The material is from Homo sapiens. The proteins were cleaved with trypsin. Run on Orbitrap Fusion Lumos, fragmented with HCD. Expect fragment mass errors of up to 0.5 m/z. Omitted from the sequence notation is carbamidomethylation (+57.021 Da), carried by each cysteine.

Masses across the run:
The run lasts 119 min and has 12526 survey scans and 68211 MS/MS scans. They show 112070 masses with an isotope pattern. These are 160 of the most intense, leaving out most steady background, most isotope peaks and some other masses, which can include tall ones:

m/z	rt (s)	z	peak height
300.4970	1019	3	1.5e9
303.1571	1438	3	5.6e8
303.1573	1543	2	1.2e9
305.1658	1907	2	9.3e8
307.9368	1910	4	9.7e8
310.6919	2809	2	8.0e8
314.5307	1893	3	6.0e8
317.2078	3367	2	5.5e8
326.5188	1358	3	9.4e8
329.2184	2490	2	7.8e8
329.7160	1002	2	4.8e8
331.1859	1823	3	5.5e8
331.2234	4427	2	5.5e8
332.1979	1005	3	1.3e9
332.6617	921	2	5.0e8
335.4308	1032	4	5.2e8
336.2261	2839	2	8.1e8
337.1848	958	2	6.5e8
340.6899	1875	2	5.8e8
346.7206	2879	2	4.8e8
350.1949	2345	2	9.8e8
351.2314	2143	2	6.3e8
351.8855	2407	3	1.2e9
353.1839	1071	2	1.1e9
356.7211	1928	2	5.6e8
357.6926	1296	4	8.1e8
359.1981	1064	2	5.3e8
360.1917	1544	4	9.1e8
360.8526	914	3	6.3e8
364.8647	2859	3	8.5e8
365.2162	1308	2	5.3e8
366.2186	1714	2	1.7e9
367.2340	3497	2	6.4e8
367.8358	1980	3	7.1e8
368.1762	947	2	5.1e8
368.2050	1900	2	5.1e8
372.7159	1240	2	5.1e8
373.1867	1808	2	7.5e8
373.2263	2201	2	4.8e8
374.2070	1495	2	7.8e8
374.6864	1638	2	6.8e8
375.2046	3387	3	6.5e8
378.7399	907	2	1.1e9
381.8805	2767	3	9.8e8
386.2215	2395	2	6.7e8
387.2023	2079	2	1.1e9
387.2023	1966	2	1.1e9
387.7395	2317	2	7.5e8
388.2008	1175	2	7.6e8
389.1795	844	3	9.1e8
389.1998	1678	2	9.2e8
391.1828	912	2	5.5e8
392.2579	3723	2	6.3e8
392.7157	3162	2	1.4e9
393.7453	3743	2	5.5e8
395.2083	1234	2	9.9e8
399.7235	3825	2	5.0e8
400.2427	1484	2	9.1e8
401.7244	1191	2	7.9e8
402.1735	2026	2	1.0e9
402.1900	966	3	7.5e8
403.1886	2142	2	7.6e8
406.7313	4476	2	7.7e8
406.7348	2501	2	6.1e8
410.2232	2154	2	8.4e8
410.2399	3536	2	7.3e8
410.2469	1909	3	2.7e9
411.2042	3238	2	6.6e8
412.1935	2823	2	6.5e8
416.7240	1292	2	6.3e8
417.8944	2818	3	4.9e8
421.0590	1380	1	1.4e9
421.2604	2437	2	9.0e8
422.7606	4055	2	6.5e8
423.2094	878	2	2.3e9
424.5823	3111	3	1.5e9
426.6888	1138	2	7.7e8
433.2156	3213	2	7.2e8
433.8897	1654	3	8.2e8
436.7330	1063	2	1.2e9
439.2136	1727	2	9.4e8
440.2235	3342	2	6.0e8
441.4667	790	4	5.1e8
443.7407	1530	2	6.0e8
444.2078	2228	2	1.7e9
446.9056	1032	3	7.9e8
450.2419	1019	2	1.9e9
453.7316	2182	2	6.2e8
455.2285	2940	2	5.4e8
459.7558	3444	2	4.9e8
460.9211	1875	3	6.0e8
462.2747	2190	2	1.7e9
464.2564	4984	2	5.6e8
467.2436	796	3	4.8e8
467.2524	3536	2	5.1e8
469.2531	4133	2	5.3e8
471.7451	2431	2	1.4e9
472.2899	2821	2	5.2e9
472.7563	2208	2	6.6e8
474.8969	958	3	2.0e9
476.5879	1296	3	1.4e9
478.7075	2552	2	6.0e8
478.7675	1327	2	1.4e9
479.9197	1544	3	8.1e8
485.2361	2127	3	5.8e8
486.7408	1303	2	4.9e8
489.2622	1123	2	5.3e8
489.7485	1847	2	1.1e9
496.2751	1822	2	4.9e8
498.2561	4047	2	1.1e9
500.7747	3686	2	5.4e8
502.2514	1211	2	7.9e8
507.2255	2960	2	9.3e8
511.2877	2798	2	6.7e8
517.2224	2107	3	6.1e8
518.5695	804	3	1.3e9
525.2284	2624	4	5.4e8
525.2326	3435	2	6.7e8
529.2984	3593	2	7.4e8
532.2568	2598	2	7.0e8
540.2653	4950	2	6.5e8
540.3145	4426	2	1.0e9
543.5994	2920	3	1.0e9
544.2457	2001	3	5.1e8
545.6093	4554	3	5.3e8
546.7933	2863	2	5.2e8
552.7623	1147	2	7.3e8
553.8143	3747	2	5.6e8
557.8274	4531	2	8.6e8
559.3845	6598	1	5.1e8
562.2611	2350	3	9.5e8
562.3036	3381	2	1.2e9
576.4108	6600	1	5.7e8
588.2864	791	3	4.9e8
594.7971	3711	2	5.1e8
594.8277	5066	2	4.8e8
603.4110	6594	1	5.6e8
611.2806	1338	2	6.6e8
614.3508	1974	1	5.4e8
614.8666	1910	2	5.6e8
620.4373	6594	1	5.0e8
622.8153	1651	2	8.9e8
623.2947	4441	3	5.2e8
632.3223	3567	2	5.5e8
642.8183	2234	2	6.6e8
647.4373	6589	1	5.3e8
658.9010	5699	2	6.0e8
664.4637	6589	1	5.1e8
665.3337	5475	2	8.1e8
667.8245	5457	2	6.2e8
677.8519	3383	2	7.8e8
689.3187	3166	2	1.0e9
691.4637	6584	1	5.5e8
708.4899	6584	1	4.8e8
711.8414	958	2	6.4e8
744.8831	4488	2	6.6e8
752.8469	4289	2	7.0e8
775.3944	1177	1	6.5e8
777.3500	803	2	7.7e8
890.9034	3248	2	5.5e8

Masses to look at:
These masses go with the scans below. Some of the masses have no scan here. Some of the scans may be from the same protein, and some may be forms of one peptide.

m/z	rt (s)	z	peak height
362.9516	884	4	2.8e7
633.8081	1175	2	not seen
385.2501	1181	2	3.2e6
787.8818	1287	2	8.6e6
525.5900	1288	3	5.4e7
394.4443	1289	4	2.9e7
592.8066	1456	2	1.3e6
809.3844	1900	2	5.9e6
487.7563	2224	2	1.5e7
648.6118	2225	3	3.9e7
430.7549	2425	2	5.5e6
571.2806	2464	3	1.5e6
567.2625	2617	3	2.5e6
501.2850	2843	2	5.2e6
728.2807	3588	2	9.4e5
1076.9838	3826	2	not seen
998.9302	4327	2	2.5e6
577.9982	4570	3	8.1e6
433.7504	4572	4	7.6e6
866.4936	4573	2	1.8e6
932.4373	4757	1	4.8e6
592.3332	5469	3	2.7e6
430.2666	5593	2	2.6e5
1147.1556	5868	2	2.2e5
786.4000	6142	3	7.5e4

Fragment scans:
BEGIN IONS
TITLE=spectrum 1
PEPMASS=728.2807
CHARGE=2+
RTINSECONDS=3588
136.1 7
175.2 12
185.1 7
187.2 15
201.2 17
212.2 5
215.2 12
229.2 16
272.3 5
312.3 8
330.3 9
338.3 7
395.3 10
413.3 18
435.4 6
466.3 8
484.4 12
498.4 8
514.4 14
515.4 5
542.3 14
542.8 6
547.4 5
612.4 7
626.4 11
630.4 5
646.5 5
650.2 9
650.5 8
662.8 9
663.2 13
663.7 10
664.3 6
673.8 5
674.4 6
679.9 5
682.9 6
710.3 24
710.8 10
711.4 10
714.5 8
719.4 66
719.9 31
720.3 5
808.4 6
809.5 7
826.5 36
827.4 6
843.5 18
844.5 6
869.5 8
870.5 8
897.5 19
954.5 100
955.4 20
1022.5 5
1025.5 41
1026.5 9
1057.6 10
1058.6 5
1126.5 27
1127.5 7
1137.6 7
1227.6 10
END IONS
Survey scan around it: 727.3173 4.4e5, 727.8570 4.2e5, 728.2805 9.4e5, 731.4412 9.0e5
Peaks accounted for: no assignments
Possible sequences: not identified

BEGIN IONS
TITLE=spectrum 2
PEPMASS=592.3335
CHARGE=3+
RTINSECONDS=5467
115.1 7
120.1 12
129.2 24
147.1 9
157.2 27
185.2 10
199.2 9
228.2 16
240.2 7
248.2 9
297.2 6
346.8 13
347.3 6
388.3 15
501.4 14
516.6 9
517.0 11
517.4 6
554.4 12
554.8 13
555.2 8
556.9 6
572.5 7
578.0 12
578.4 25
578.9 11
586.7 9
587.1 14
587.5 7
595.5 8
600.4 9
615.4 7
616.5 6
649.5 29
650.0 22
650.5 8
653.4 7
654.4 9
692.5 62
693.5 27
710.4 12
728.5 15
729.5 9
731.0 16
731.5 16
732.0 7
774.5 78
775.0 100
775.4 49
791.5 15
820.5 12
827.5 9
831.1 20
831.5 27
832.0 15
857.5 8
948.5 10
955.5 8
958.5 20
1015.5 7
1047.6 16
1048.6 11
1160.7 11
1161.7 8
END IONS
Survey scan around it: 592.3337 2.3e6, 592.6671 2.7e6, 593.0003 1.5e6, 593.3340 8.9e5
Peaks accounted for: {"b1": 115.1, "immonium F": 120.1, "y1-H2O": 129.2, "y1": 147.1, "b2": 228.2, "y2": 248.2, "b3-H2O": 297.2, "y6 2+": 346.8, "y13 3+": 517.0, "y5-NH3": 578.4, "precursor-H2O 3+": 586.7, "y5": 595.5, "b5": 615.4, "y11 2+": 649.5, "y6": 692.5, "y6 13C": 693.5, "b6-H2O": 710.4, "b6": 728.5, "y12 2+": 731.0, "y13 2+": 774.5, "y7": 820.5, "b7": 827.5, "y14 2+": 831.1, "y8": 948.5, "b8": 955.5, "y9": 1047.6, "y9 13C": 1048.6, "y10": 1160.7, "y10 13C": 1161.7}
Possible sequences:
  (carb)-AISYHLVQKPFSLTK: 0.90
Source protein: FAST kinase domain-containing protein 4 (TBRG4, Q969Z0)

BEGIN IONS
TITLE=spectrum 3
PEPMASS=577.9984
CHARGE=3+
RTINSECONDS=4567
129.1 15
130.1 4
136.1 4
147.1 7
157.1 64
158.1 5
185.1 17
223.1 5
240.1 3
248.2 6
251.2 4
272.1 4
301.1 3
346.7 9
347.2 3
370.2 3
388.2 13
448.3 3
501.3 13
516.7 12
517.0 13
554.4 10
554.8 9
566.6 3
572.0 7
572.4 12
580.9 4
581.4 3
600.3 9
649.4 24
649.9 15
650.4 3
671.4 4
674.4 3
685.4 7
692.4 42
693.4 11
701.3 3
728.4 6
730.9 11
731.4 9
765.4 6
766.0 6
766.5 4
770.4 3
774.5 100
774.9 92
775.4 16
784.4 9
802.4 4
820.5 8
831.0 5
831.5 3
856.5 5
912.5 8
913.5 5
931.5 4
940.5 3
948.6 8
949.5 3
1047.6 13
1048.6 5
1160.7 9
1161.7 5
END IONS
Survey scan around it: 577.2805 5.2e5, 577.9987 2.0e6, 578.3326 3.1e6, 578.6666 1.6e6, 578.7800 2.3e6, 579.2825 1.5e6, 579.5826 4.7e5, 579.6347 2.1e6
Relative to scan 2, this peptide measures about 43.01 Da lighter. Recurring here: scan 2's y8, y9, y10, y11 2+, y12 2+, y13 2+, y13 3+ and y14 2+. Shifted by that mass: scan 2's b2 to 185.1, b6 to 685.4, b7 to 784.4, b8 to 912.5.
Peaks accounted for: {"y1-H2O": 129.1, "immonium Y": 136.1, "y1": 147.1, "a2": 157.1, "b2": 185.1, "y2": 248.2, "b3": 272.1, "y6 2+": 346.7, "y4": 448.3, "y13 3+": 517.0, "b5-H2O or y14 3+": 554.4, "y10 2+": 580.9, "y11 2+": 649.4, "y6-H2O": 674.4, "b6": 685.4, "y6": 692.4, "y6 13C": 693.4, "y12 2+": 730.9, "y13-H2O 2+": 765.4, "y13 2+": 774.5, "b7": 784.4, "y7": 820.5, "y14 2+": 831.0, "b8": 912.5, "b8 13C": 913.5, "y8-NH3": 931.5, "y8": 948.6, "y8 13C": 949.5, "y9": 1047.6, "y9 13C": 1048.6, "y10": 1160.7, "y10 13C": 1161.7}
Possible sequences:
  AISYHLVQKPFSLTK: 0.99
Source protein: FAST kinase domain-containing protein 4 (TBRG4, Q969Z0)

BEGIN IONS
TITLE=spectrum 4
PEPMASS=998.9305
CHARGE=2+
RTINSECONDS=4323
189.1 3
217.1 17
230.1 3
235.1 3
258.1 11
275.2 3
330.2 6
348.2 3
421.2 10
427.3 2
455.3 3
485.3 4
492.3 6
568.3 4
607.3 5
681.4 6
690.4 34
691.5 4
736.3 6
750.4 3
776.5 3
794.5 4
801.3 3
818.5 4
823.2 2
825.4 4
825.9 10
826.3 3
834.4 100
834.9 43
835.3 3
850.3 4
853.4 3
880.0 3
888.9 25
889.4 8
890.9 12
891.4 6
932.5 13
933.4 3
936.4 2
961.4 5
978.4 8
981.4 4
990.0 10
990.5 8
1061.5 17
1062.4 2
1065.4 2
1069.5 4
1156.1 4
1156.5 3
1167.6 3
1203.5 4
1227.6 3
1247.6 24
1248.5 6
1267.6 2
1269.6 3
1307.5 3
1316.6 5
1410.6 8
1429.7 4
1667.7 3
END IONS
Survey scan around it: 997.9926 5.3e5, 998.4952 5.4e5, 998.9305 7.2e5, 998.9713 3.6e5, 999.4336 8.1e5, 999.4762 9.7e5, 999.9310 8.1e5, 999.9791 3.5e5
Peaks accounted for: {"a2": 189.1, "b2": 217.1, "y2-NH3": 258.1, "y2": 275.2, "b3": 330.2, "b4": 427.3, "y4": 492.3, "y6": 690.4, "y6 13C": 691.5, "b6": 750.4, "y7-NH3": 801.3, "y7": 818.5, "y13-H2O 2+": 825.4, "y13 2+": 834.4, "y14 2+": 890.9, "y8": 932.5, "y8 13C": 933.4, "b7": 936.4, "precursor-H2O 2+": 990.0, "y9": 1061.5, "y9 13C": 1062.4, "b8": 1065.4, "y10": 1247.6, "y10 13C": 1248.5, "b10": 1307.5, "y11": 1410.6, "y13": 1667.7}
Possible sequences:
  SEIPCYWENQPTGCQK: 0.99
Source protein: Zinc finger CCCH domain-containing protein 11A (ZC3H11A, O75152) (or a close relative)

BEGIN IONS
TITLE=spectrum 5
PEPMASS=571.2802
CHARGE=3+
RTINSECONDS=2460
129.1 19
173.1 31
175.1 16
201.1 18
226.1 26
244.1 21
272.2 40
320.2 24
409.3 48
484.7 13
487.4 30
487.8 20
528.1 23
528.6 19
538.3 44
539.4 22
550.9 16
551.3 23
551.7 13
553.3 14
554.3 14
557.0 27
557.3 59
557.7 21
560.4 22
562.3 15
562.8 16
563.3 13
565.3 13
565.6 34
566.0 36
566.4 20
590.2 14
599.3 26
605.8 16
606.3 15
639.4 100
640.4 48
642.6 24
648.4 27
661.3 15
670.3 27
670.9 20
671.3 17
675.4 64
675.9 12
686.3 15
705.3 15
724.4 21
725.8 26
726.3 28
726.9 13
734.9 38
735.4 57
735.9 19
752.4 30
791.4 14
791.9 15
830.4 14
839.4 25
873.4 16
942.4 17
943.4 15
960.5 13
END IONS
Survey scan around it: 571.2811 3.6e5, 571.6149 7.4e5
Peaks accounted for: {"y1": 175.1, "b2-H2O": 226.1, "b2": 244.1, "y2": 272.2, "y5 2+": 320.2, "y3": 409.3, "y8 2+": 484.7, "y4": 538.3, "precursor-H2O 3+": 565.6, "y10 2+": 605.8, "y5": 639.4, "y5 13C": 640.4, "y11 2+": 670.3, "y12 2+": 734.9, "y6": 752.4, "y13 2+": 791.4, "y7": 839.4, "b7": 873.4, "b8-H2O": 942.4, "b8": 960.5}
Possible sequences:
  (carb)-SLEEKNESLTEHPR: 0.85
Source protein: Protein SCAF11 (SCAF11, Q99590)

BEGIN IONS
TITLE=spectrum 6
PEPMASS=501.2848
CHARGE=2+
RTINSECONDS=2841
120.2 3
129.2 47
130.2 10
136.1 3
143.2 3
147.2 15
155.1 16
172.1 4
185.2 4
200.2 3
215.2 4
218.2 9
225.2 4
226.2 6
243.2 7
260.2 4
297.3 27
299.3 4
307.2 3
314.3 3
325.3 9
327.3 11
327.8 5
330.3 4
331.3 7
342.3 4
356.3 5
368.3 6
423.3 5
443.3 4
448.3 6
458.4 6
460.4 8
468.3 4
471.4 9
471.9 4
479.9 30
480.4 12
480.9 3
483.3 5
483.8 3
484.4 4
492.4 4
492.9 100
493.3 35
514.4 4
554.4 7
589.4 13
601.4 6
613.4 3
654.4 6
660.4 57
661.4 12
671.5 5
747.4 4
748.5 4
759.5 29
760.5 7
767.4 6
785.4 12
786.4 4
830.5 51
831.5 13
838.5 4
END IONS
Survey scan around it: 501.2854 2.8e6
Peaks accounted for: {"y1-H2O": 129.2, "y1": 147.2, "b1": 172.1, "y2-H2O": 200.2, "a2": 215.2, "y2": 218.2, "b2-H2O": 225.2, "b2-NH3": 226.2, "b2": 243.2, "b3-NH3": 325.3, "y3": 331.3, "b3": 342.3, "y4-NH3": 443.3, "y4": 460.4, "a5": 514.4, "y5": 589.4, "b6-NH3": 654.4, "y6": 660.4, "y6 13C": 661.4, "b6": 671.5, "y7": 759.5, "y7 13C": 760.5, "b7-NH3": 767.4, "y8": 830.5, "y8 13C": 831.5, "b8-NH3": 838.5}
Possible sequences:
  (carb)-KAVAEELAK: 0.85
Source protein: FAST kinase domain-containing protein 4 (TBRG4, Q969Z0)

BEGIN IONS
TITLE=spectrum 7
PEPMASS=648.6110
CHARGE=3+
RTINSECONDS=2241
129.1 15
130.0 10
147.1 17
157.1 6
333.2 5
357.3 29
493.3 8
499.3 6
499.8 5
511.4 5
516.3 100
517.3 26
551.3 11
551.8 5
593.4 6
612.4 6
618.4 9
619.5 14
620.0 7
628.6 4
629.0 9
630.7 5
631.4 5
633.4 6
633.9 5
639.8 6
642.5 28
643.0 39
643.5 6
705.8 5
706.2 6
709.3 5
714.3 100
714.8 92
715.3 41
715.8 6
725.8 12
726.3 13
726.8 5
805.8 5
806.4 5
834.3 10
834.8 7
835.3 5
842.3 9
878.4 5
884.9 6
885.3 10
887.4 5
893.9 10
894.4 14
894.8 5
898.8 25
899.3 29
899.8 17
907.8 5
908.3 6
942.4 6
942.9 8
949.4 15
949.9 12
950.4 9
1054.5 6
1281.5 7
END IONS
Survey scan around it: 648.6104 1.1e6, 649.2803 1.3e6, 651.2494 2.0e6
Peaks accounted for: {"a1 or y1-H2O": 129.1, "y1": 147.1, "y3": 333.2, "y4": 493.3, "b4-NH3": 499.3, "b8 2+": 499.8, "b4": 516.3, "b4 13C": 517.3, "y8 2+": 551.3, "precursor-H2O 3+": 642.5, "b6-H2O": 709.3, "y11 2+": 714.3, "b11 2+": 726.3, "b12 2+": 805.8, "b13 2+": 834.3, "b7": 842.3, "y14-H2O 2+": 884.9, "y14 2+": 893.9, "b14 2+": 899.3}
Possible sequences:
  RPFDPNDRCYECGEK selected as M+1: 0.90
Source protein: Serine/arginine-rich splicing factor 7 (SRSF7, Q16629)

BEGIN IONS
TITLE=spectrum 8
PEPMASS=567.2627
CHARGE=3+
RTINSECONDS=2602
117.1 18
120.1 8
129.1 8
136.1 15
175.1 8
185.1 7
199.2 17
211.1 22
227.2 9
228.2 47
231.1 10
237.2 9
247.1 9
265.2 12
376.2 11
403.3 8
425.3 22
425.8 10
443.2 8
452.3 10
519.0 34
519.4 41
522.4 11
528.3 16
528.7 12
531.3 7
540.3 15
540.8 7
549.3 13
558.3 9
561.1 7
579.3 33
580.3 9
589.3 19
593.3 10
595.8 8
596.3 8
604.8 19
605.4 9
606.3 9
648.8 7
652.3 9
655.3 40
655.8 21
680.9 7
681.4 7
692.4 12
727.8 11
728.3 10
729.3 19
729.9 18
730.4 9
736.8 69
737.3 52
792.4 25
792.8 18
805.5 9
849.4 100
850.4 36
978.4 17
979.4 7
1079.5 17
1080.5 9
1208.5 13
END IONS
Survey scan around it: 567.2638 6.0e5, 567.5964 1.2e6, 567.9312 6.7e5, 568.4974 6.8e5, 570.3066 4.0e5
Peaks accounted for: {"immonium Y": 136.1, "y1": 175.1, "b2-NH3": 211.1, "b2": 228.2, "y6 2+": 425.3, "y3": 452.3, "y8-H2O 2+": 531.3, "y8 2+": 540.3, "y4": 589.3, "a5": 593.3, "y9-H2O 2+": 595.8, "y9 2+": 604.8, "y10 2+": 655.3, "y11-H2O 2+": 727.8, "y11 2+": 736.8, "y6": 849.4, "y6 13C": 850.4, "y7": 978.4, "y7 13C": 979.4, "y8": 1079.5, "y8 13C": 1080.5, "y9": 1208.5}
Possible sequences:
  VQYTETEPYHNYR: 0.99
Source protein: Zinc finger CCCH domain-containing protein 18 (ZC3H18, Q86VM9)

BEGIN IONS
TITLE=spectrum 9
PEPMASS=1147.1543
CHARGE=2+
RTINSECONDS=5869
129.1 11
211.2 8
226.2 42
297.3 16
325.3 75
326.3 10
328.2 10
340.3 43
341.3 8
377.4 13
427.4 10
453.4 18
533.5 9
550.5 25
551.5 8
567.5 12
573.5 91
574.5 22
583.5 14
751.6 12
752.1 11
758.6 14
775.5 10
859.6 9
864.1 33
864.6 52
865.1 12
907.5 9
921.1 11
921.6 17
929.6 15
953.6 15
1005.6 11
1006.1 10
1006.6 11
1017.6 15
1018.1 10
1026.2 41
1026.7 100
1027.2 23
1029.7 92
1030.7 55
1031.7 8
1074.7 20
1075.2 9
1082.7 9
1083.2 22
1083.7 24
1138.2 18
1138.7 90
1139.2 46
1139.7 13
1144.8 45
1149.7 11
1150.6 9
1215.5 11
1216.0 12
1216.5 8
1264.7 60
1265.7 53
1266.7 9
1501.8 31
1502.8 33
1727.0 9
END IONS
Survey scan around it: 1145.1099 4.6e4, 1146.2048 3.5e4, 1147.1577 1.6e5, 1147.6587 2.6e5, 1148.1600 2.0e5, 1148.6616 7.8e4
Peaks accounted for: no assignments
Possible sequences: no peptide assigned

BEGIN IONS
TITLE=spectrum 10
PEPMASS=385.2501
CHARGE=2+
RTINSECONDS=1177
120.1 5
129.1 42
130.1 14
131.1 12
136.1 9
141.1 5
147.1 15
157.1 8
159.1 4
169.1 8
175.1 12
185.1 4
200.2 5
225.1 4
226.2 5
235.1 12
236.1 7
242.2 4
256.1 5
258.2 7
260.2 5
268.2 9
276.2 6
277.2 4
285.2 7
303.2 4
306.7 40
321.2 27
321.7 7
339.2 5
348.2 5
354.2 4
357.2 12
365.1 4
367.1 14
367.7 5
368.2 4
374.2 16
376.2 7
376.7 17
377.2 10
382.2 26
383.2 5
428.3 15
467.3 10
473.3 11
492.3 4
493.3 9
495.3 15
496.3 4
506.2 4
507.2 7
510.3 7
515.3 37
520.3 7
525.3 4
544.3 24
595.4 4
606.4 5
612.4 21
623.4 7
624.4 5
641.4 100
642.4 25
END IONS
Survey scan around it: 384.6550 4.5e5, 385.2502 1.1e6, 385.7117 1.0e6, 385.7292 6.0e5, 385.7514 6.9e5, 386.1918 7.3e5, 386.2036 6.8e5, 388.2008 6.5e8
Peaks accounted for: {"y1-H2O": 129.1, "y1": 147.1, "b2": 226.2, "y2-H2O": 242.2, "y2": 260.2, "y6 2+": 321.2, "y3-NH3": 357.2, "y3": 374.2, "y4": 473.3, "b5-H2O": 492.3, "b5-NH3": 493.3, "b5": 510.3, "y5": 544.3, "a6": 595.4, "b6-NH3": 606.4, "b6": 623.4, "y6": 641.4, "y6 13C": 642.4}
Possible sequences:
  KPAVNIK: 0.99
Source protein: Zinc finger CCCH domain-containing protein 11A (ZC3H11A, O75152) (or a close relative)

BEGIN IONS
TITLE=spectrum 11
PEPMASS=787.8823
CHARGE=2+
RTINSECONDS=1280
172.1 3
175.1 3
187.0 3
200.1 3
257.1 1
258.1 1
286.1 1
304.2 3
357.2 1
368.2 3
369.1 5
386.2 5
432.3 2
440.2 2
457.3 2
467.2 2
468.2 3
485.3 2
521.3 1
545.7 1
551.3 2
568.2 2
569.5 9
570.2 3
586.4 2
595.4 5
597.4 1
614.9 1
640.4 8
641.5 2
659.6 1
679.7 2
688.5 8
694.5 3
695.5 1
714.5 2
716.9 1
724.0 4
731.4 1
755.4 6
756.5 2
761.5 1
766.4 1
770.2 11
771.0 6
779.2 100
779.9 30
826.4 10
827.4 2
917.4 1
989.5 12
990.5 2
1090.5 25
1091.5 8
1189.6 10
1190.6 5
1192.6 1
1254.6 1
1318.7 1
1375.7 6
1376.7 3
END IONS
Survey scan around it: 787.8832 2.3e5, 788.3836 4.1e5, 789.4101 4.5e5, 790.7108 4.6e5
Peaks accounted for: {"a2": 172.1, "y1": 175.1, "b2": 200.1, "y2": 304.2, "b4-H2O": 368.2, "b4-NH3": 369.1, "b4": 386.2, "y3": 432.3, "b5-H2O": 467.2, "b5-NH3": 468.2, "b5": 485.3, "y4-H2O": 551.3, "y4": 569.5, "y10 2+": 595.4, "y5": 640.4, "y5 13C": 641.5, "y12 2+": 688.5, "y13 2+": 724.0, "b7-H2O": 731.4, "y6": 755.4, "y6 13C": 756.5, "precursor-H2O 2+": 779.2, "y7": 826.4, "y7 13C": 827.4, "b9-H2O": 917.4, "y8": 989.5, "y8 13C": 990.5, "y9": 1090.5, "y9 13C": 1091.5, "y10": 1189.6, "y10 13C": 1190.6, "y12": 1375.7, "y12 13C": 1376.7}
Possible sequences:
  QAGEVTYADAHKER: 0.99
Source protein: Serine/arginine-rich splicing factor 6 (SRSF6, Q13247)

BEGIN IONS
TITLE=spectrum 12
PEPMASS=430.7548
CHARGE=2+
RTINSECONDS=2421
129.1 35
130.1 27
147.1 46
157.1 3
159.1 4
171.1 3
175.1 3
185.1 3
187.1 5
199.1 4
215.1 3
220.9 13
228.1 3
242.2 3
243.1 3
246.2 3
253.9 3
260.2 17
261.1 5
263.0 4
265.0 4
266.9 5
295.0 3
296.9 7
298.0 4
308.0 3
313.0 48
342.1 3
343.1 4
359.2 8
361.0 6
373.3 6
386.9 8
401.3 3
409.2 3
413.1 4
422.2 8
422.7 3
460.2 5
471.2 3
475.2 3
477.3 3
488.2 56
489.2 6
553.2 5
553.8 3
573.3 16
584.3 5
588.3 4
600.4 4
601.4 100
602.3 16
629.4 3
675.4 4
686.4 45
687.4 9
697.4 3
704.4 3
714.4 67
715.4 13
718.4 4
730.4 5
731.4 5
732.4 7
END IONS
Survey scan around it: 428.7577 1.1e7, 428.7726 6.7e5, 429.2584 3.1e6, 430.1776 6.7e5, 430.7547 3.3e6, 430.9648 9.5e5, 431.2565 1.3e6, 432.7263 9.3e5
Peaks accounted for: {"a1": 129.1, "y1": 147.1, "b2": 228.1, "y2-H2O": 242.2, "y2": 260.2, "b3-NH3": 342.1, "b3": 359.2, "y3": 373.3, "b4-NH3": 471.2, "b4": 488.2, "b4 13C": 489.2, "a5": 573.3, "b5-NH3": 584.3, "b5": 601.4, "b5 13C": 602.3, "b6-NH3": 697.4, "y6": 704.4, "b6": 714.4, "b6 13C": 715.4}
Possible sequences:
  RAMELLK: 0.90

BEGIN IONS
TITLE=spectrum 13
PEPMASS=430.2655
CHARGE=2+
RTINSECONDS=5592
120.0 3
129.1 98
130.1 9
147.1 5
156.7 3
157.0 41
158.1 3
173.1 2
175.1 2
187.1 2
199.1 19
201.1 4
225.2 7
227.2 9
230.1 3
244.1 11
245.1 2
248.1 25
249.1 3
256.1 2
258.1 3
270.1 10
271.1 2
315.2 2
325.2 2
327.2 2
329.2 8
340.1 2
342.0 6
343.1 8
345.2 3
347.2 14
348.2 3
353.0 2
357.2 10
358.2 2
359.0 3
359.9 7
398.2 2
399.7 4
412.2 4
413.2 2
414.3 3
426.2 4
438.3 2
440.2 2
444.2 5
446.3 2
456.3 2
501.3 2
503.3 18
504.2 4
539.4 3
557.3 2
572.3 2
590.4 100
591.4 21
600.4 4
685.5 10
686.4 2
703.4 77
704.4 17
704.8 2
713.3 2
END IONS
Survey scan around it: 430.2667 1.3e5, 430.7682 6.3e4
Peaks accounted for: {"a1": 129.1, "y1-H2O": 157.0, "y1": 175.1, "b2": 270.1, "a3 or y3-H2O": 329.2, "b6 2+ or y6-H2O 2+": 343.1, "y3": 347.2, "b3": 357.2, "b3 13C": 358.2, "y4": 503.3, "y4 13C": 504.2, "y5-H2O": 572.3, "y5": 590.4, "y5 13C": 591.4, "b6": 685.5, "y6": 703.4, "y6 13C": 704.4}
Possible sequences:
  RLSRATR: 0.95
Source protein: P2Y purinoceptor 1 (P2RY1, P47900)

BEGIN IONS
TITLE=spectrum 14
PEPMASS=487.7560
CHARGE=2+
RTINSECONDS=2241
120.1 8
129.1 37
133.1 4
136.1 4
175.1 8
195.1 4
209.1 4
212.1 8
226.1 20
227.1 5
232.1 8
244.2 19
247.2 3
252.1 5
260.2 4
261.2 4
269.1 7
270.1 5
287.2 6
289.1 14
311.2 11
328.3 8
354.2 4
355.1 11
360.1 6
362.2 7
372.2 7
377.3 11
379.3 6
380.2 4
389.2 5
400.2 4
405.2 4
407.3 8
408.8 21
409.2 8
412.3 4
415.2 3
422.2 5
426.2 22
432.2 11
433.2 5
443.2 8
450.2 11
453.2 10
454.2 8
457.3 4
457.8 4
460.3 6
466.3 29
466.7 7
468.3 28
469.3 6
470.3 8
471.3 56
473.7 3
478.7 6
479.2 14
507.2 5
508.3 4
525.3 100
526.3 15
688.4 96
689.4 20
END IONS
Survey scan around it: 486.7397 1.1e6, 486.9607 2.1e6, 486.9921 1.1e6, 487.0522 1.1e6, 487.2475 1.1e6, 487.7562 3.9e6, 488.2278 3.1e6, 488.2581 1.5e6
Peaks accounted for: {"immonium Y": 136.1, "y1": 175.1, "b2-H2O": 269.1, "b2": 287.2, "y3-NH3": 354.2, "y7 2+": 408.8, "a3": 422.2, "b3-H2O": 432.2, "b3": 450.2, "y4": 468.3, "y4 13C": 469.3, "b4": 507.2, "y5": 525.3, "y5 13C": 526.3, "y6": 688.4, "y6 13C": 689.4}
Possible sequences:
  (carb)-DKYGPPVR: 0.75
Source protein: Serine/arginine-rich splicing factor 6 (SRSF6, Q13247), if the peptide is right

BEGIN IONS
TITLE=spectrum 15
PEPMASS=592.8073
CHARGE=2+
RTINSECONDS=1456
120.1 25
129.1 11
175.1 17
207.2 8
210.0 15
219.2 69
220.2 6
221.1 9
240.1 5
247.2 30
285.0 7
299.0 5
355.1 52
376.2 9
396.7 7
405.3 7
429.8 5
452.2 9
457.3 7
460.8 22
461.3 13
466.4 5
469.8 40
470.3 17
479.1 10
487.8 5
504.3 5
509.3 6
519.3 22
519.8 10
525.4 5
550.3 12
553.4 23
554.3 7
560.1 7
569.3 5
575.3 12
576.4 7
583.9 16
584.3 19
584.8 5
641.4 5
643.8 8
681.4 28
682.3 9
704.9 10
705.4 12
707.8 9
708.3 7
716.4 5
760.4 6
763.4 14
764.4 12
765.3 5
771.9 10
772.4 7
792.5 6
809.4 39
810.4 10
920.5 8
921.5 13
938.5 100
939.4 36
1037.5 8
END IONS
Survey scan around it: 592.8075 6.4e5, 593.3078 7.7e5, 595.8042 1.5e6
Peaks accounted for: {"y1": 175.1, "a2": 219.2, "b2": 247.2, "b3": 376.2, "y6 2+": 405.3, "y7-H2O 2+": 460.8, "y3": 466.4, "y7 2+": 469.8, "b4": 504.3, "y8 2+": 519.3, "y4": 553.4, "y4 13C": 554.3, "precursor-H2O 2+": 583.9, "y5": 681.4, "y5 13C": 682.3, "y6-NH3": 792.5, "y6": 809.4, "y6 13C": 810.4, "y7-H2O": 920.5, "y7-NH3": 921.5, "y7": 938.5, "y7 13C": 939.4, "y8": 1037.5}
Possible sequences:
  FVEQQSYKR: 0.99
Source protein: Protein SCAF11 (SCAF11, Q99590)

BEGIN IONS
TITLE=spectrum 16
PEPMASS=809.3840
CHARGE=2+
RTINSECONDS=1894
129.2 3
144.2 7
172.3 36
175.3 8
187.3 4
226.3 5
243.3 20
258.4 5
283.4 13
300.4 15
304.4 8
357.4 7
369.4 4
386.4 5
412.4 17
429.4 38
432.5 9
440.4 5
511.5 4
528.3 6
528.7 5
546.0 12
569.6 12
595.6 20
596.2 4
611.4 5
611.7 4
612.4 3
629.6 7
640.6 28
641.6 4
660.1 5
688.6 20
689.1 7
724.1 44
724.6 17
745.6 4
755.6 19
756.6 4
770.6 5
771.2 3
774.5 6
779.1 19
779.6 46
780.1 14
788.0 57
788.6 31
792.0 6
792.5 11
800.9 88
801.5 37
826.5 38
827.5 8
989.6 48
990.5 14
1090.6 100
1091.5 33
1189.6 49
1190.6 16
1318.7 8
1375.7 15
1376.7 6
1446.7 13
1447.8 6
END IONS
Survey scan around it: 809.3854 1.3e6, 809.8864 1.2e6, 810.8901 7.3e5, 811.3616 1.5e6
Compared with scan 11, this peptide measures about 43.00 Da heavier. Recurring here: scan 11's y7, y8, y9, y10, y10 2+, y12, y12 2+ and y13 2+. Moved by the same mass: that scan's b2 to 243.3, b4 to 429.4, b5 to 528.3.
Peaks accounted for: {"a1": 144.2, "b1": 172.3, "y1": 175.3, "b2-NH3": 226.3, "b2": 243.3, "b3-NH3": 283.4, "b3": 300.4, "y2": 304.4, "b4-NH3": 412.4, "b4": 429.4, "y3": 432.5, "b5-NH3": 511.5, "b5": 528.3, "y9 2+": 546.0, "y4": 569.6, "y10 2+": 595.6, "b6-H2O": 611.4, "b6": 629.6, "y5": 640.6, "y5 13C": 641.6, "y11 2+": 660.1, "y12 2+": 688.6, "y13 2+": 724.1, "y6": 755.6, "y6 13C": 756.6, "b7-H2O": 774.5, "b7": 792.5, "y7": 826.5, "y7 13C": 827.5, "y8": 989.6, "y8 13C": 990.5, "y9": 1090.6, "y9 13C": 1091.5, "y10": 1189.6, "y10 13C": 1190.6, "y11": 1318.7, "y12": 1375.7, "y12 13C": 1376.7, "y13": 1446.7, "y13 13C": 1447.8}
Possible sequences:
  (carb)-QAGEVTYADAHKER: 0.85
Source protein: Serine/arginine-rich splicing factor 6 (SRSF6, Q13247)

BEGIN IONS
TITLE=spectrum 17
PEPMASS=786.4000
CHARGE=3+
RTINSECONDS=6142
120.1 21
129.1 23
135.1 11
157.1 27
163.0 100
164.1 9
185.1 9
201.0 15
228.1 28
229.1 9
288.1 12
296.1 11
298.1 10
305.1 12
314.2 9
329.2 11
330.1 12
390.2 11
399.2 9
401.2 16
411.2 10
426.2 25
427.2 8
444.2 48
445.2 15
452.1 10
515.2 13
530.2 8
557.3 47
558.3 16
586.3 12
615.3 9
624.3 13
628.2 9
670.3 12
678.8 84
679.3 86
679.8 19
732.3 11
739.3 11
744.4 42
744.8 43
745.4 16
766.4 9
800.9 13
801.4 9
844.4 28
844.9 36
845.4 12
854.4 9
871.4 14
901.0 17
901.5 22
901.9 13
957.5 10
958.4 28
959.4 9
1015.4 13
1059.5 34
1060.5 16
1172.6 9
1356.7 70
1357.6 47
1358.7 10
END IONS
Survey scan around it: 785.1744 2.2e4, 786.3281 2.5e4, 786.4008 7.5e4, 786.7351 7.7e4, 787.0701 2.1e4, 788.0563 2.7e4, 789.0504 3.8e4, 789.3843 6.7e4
Peaks accounted for: {"a1 or y1-H2O": 129.1, "b1": 157.1, "b2": 228.1, "b3": 329.2, "b4-H2O": 426.2, "b4-H2O 13C": 427.2, "b4": 444.2, "b4 13C": 445.2, "y4": 515.2, "y10 2+": 530.2, "b5": 557.3, "b5 13C": 558.3, "y5": 586.3, "b6": 670.3, "y13 2+": 679.3, "b7-H2O": 739.3, "y14 2+": 744.8, "y15 2+": 800.9, "y16 2+": 844.4, "y8-NH3": 854.4, "y8": 871.4, "y17 2+": 901.0, "y18 2+": 957.5, "y9": 958.4, "y9 13C": 959.4, "y19 2+": 1015.4, "y10": 1059.5, "y10 13C": 1060.5, "y11": 1172.6, "y13": 1356.7, "y13 13C": 1357.6}
Possible sequences:
  (carb)-LATDLLSLMPSLTSGEVAHCAK: 0.90
Source protein: FAST kinase domain-containing protein 4 (TBRG4, Q969Z0)

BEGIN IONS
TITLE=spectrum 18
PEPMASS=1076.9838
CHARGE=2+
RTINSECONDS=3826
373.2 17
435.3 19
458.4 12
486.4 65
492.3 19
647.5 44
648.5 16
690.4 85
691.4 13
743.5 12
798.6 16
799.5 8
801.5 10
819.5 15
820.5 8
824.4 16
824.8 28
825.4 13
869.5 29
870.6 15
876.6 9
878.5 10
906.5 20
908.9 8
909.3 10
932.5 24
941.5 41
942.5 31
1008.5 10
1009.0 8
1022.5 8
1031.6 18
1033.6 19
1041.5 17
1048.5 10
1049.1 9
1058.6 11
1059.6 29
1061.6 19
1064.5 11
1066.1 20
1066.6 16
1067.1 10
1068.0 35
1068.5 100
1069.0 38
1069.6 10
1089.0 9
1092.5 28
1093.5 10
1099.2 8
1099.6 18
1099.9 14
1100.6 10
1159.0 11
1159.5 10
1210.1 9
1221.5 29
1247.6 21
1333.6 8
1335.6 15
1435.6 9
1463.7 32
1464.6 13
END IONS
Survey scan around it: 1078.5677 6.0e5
Relative to scan 4, the neutral mass is about 156.11 Da heavier. The peaks in common include that scan's y4, y6, y8, y9 and y10. Shifted by that mass: scan 4's b2 to 373.2 (b3 here), b3 to 486.4 (b4 here), b6 to 906.5 (b7 here), b7 to 1092.5 (b8 here), b8 to 1221.5 (b9 here).
Peaks accounted for: {"b3": 373.2, "y3": 435.3, "a4": 458.4, "b4": 486.4, "y4": 492.3, "y6": 690.4, "y6 13C": 691.4, "b6": 743.5, "y7-NH3": 801.5, "a7": 878.5, "b7": 906.5, "y8": 932.5, "y9": 1061.6, "a8": 1064.5, "precursor-H2O 2+": 1068.0, "b8": 1092.5, "b8 13C": 1093.5, "b9": 1221.5, "y10": 1247.6, "b10": 1335.6, "b11": 1463.7, "b11 13C": 1464.6}
Possible sequences:
  RSEIPCYWENQPTGCQK: 0.99
Source protein: Zinc finger CCCH domain-containing protein 11A (ZC3H11A, O75152) (or a close relative)

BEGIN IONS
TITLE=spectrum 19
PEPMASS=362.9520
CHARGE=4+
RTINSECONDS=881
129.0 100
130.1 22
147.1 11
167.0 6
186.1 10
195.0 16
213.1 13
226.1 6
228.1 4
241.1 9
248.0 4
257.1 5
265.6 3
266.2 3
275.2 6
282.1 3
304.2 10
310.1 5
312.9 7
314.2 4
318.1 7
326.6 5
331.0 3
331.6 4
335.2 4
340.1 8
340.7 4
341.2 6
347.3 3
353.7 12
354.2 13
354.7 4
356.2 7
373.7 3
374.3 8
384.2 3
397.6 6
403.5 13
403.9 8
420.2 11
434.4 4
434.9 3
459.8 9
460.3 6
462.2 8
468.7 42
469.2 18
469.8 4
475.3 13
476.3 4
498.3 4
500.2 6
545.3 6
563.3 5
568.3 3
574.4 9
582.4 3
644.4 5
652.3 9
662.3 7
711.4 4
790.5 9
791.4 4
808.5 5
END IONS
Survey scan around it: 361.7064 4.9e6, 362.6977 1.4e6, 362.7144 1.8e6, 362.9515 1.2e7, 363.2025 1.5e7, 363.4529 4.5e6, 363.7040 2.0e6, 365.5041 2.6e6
Peaks accounted for: {"b2 2+": 129.0, "b6 2+": 403.5, "b7 2+ or y7-H2O 2+": 459.8, "y7 2+": 468.7, "y5": 644.4, "y6-NH3": 790.5, "y6-NH3 13C": 791.4}
Possible sequences:
  QKKQEYLEVQR: 0.60
Source protein: Hepatocyte growth factor-regulated tyrosine kinase substrate (HGS, O14964), if the peptide is right

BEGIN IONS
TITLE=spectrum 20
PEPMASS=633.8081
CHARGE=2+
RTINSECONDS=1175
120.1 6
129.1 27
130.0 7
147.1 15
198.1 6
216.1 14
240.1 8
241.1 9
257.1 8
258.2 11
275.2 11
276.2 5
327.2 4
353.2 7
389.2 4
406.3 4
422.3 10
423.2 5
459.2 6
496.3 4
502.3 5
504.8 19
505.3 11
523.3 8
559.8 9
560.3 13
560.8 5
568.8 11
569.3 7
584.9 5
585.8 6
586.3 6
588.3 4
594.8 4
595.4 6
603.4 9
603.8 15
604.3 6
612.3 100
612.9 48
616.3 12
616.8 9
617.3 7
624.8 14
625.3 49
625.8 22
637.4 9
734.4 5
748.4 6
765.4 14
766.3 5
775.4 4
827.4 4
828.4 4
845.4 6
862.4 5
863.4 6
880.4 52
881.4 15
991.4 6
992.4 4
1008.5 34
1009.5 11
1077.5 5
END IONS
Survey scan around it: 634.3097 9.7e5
Peaks accounted for: {"immonium F": 120.1, "y1-H2O": 129.1, "y1": 147.1, "b2-H2O": 241.1, "y2-H2O": 257.1, "y2-NH3": 258.2, "y2": 275.2, "y3": 422.3, "b4": 502.3, "y8 2+": 504.8, "y4": 523.3, "y9-H2O 2+": 559.8, "y9 2+": 568.8, "b5-H2O": 612.3, "precursor-H2O 2+": 624.8, "y5": 637.4, "y6-NH3": 748.4, "y6": 765.4, "y6 13C": 766.3, "b7-H2O": 827.4, "b7-NH3": 828.4, "b7": 845.4, "y7-H2O": 862.4, "y7-NH3": 863.4, "y7": 880.4, "y7 13C": 881.4, "y8-NH3": 991.4, "b8": 992.4, "y8": 1008.5, "y8 13C": 1009.5}
Possible sequences:
  (carb)-SQKDQNTFQK: 0.85
Source protein: FAST kinase domain-containing protein 4 (TBRG4, Q969Z0)

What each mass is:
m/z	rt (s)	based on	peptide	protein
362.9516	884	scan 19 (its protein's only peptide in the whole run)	QKKQEYLEVQR (uncertain)	HGS, if the peptide is right (rests on one peptide)
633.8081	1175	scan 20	(carb)-SQKDQNTFQK	TBRG4
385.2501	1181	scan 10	KPAVNIK	ZC3H11A (or a close relative)
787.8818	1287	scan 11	QAGEVTYADAHKER	SRSF6
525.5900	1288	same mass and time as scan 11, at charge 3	QAGEVTYADAHKER	SRSF6
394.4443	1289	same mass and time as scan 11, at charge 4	QAGEVTYADAHKER	SRSF6
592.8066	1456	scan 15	FVEQQSYKR	SCAF11
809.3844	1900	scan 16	(carb)-QAGEVTYADAHKER	SRSF6
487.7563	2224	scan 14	(carb)-DKYGPPVR (uncertain)	SRSF6, if the peptide is right
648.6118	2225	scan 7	RPFDPNDRCYECGEK selected as M+1	SRSF7
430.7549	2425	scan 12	RAMELLK	-
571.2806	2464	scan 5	(carb)-SLEEKNESLTEHPR	SCAF11
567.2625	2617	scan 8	VQYTETEPYHNYR	ZC3H18
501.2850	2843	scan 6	(carb)-KAVAEELAK	TBRG4
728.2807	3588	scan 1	unknown	-
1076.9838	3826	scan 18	RSEIPCYWENQPTGCQK	ZC3H11A (or a close relative)
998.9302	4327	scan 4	SEIPCYWENQPTGCQK	ZC3H11A (or a close relative)
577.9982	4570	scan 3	AISYHLVQKPFSLTK	TBRG4
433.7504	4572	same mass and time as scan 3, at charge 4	AISYHLVQKPFSLTK	TBRG4
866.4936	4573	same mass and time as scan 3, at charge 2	AISYHLVQKPFSLTK	TBRG4
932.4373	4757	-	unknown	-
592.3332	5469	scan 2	(carb)-AISYHLVQKPFSLTK	TBRG4
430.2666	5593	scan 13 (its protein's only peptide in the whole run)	RLSRATR	P2RY1 (rests on one peptide)
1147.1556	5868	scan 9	unknown	-
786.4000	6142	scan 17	(carb)-LATDLLSLMPSLTSGEVAHCAK	TBRG4

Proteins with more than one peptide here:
- Scans 2, 3, 6, 17 and 20: 4 peptides of FAST kinase domain-containing protein 4 (TBRG4, Q969Z0). These scans cover residues 278-292, 316-337, 444-453 and 623-631 of its 631 residues.
- Scans 4, 10 and 18: 3 peptides of Zinc finger CCCH domain-containing protein 11A (ZC3H11A, O75152). These scans cover residues 61-77 and 199-205 of its 810 residues. Each could also come from a close relative.
- Scans 5 and 15: 2 peptides of Protein SCAF11 (SCAF11, Q99590). These scans cover residues 680-693 and 1117-1125 of its 1463 residues.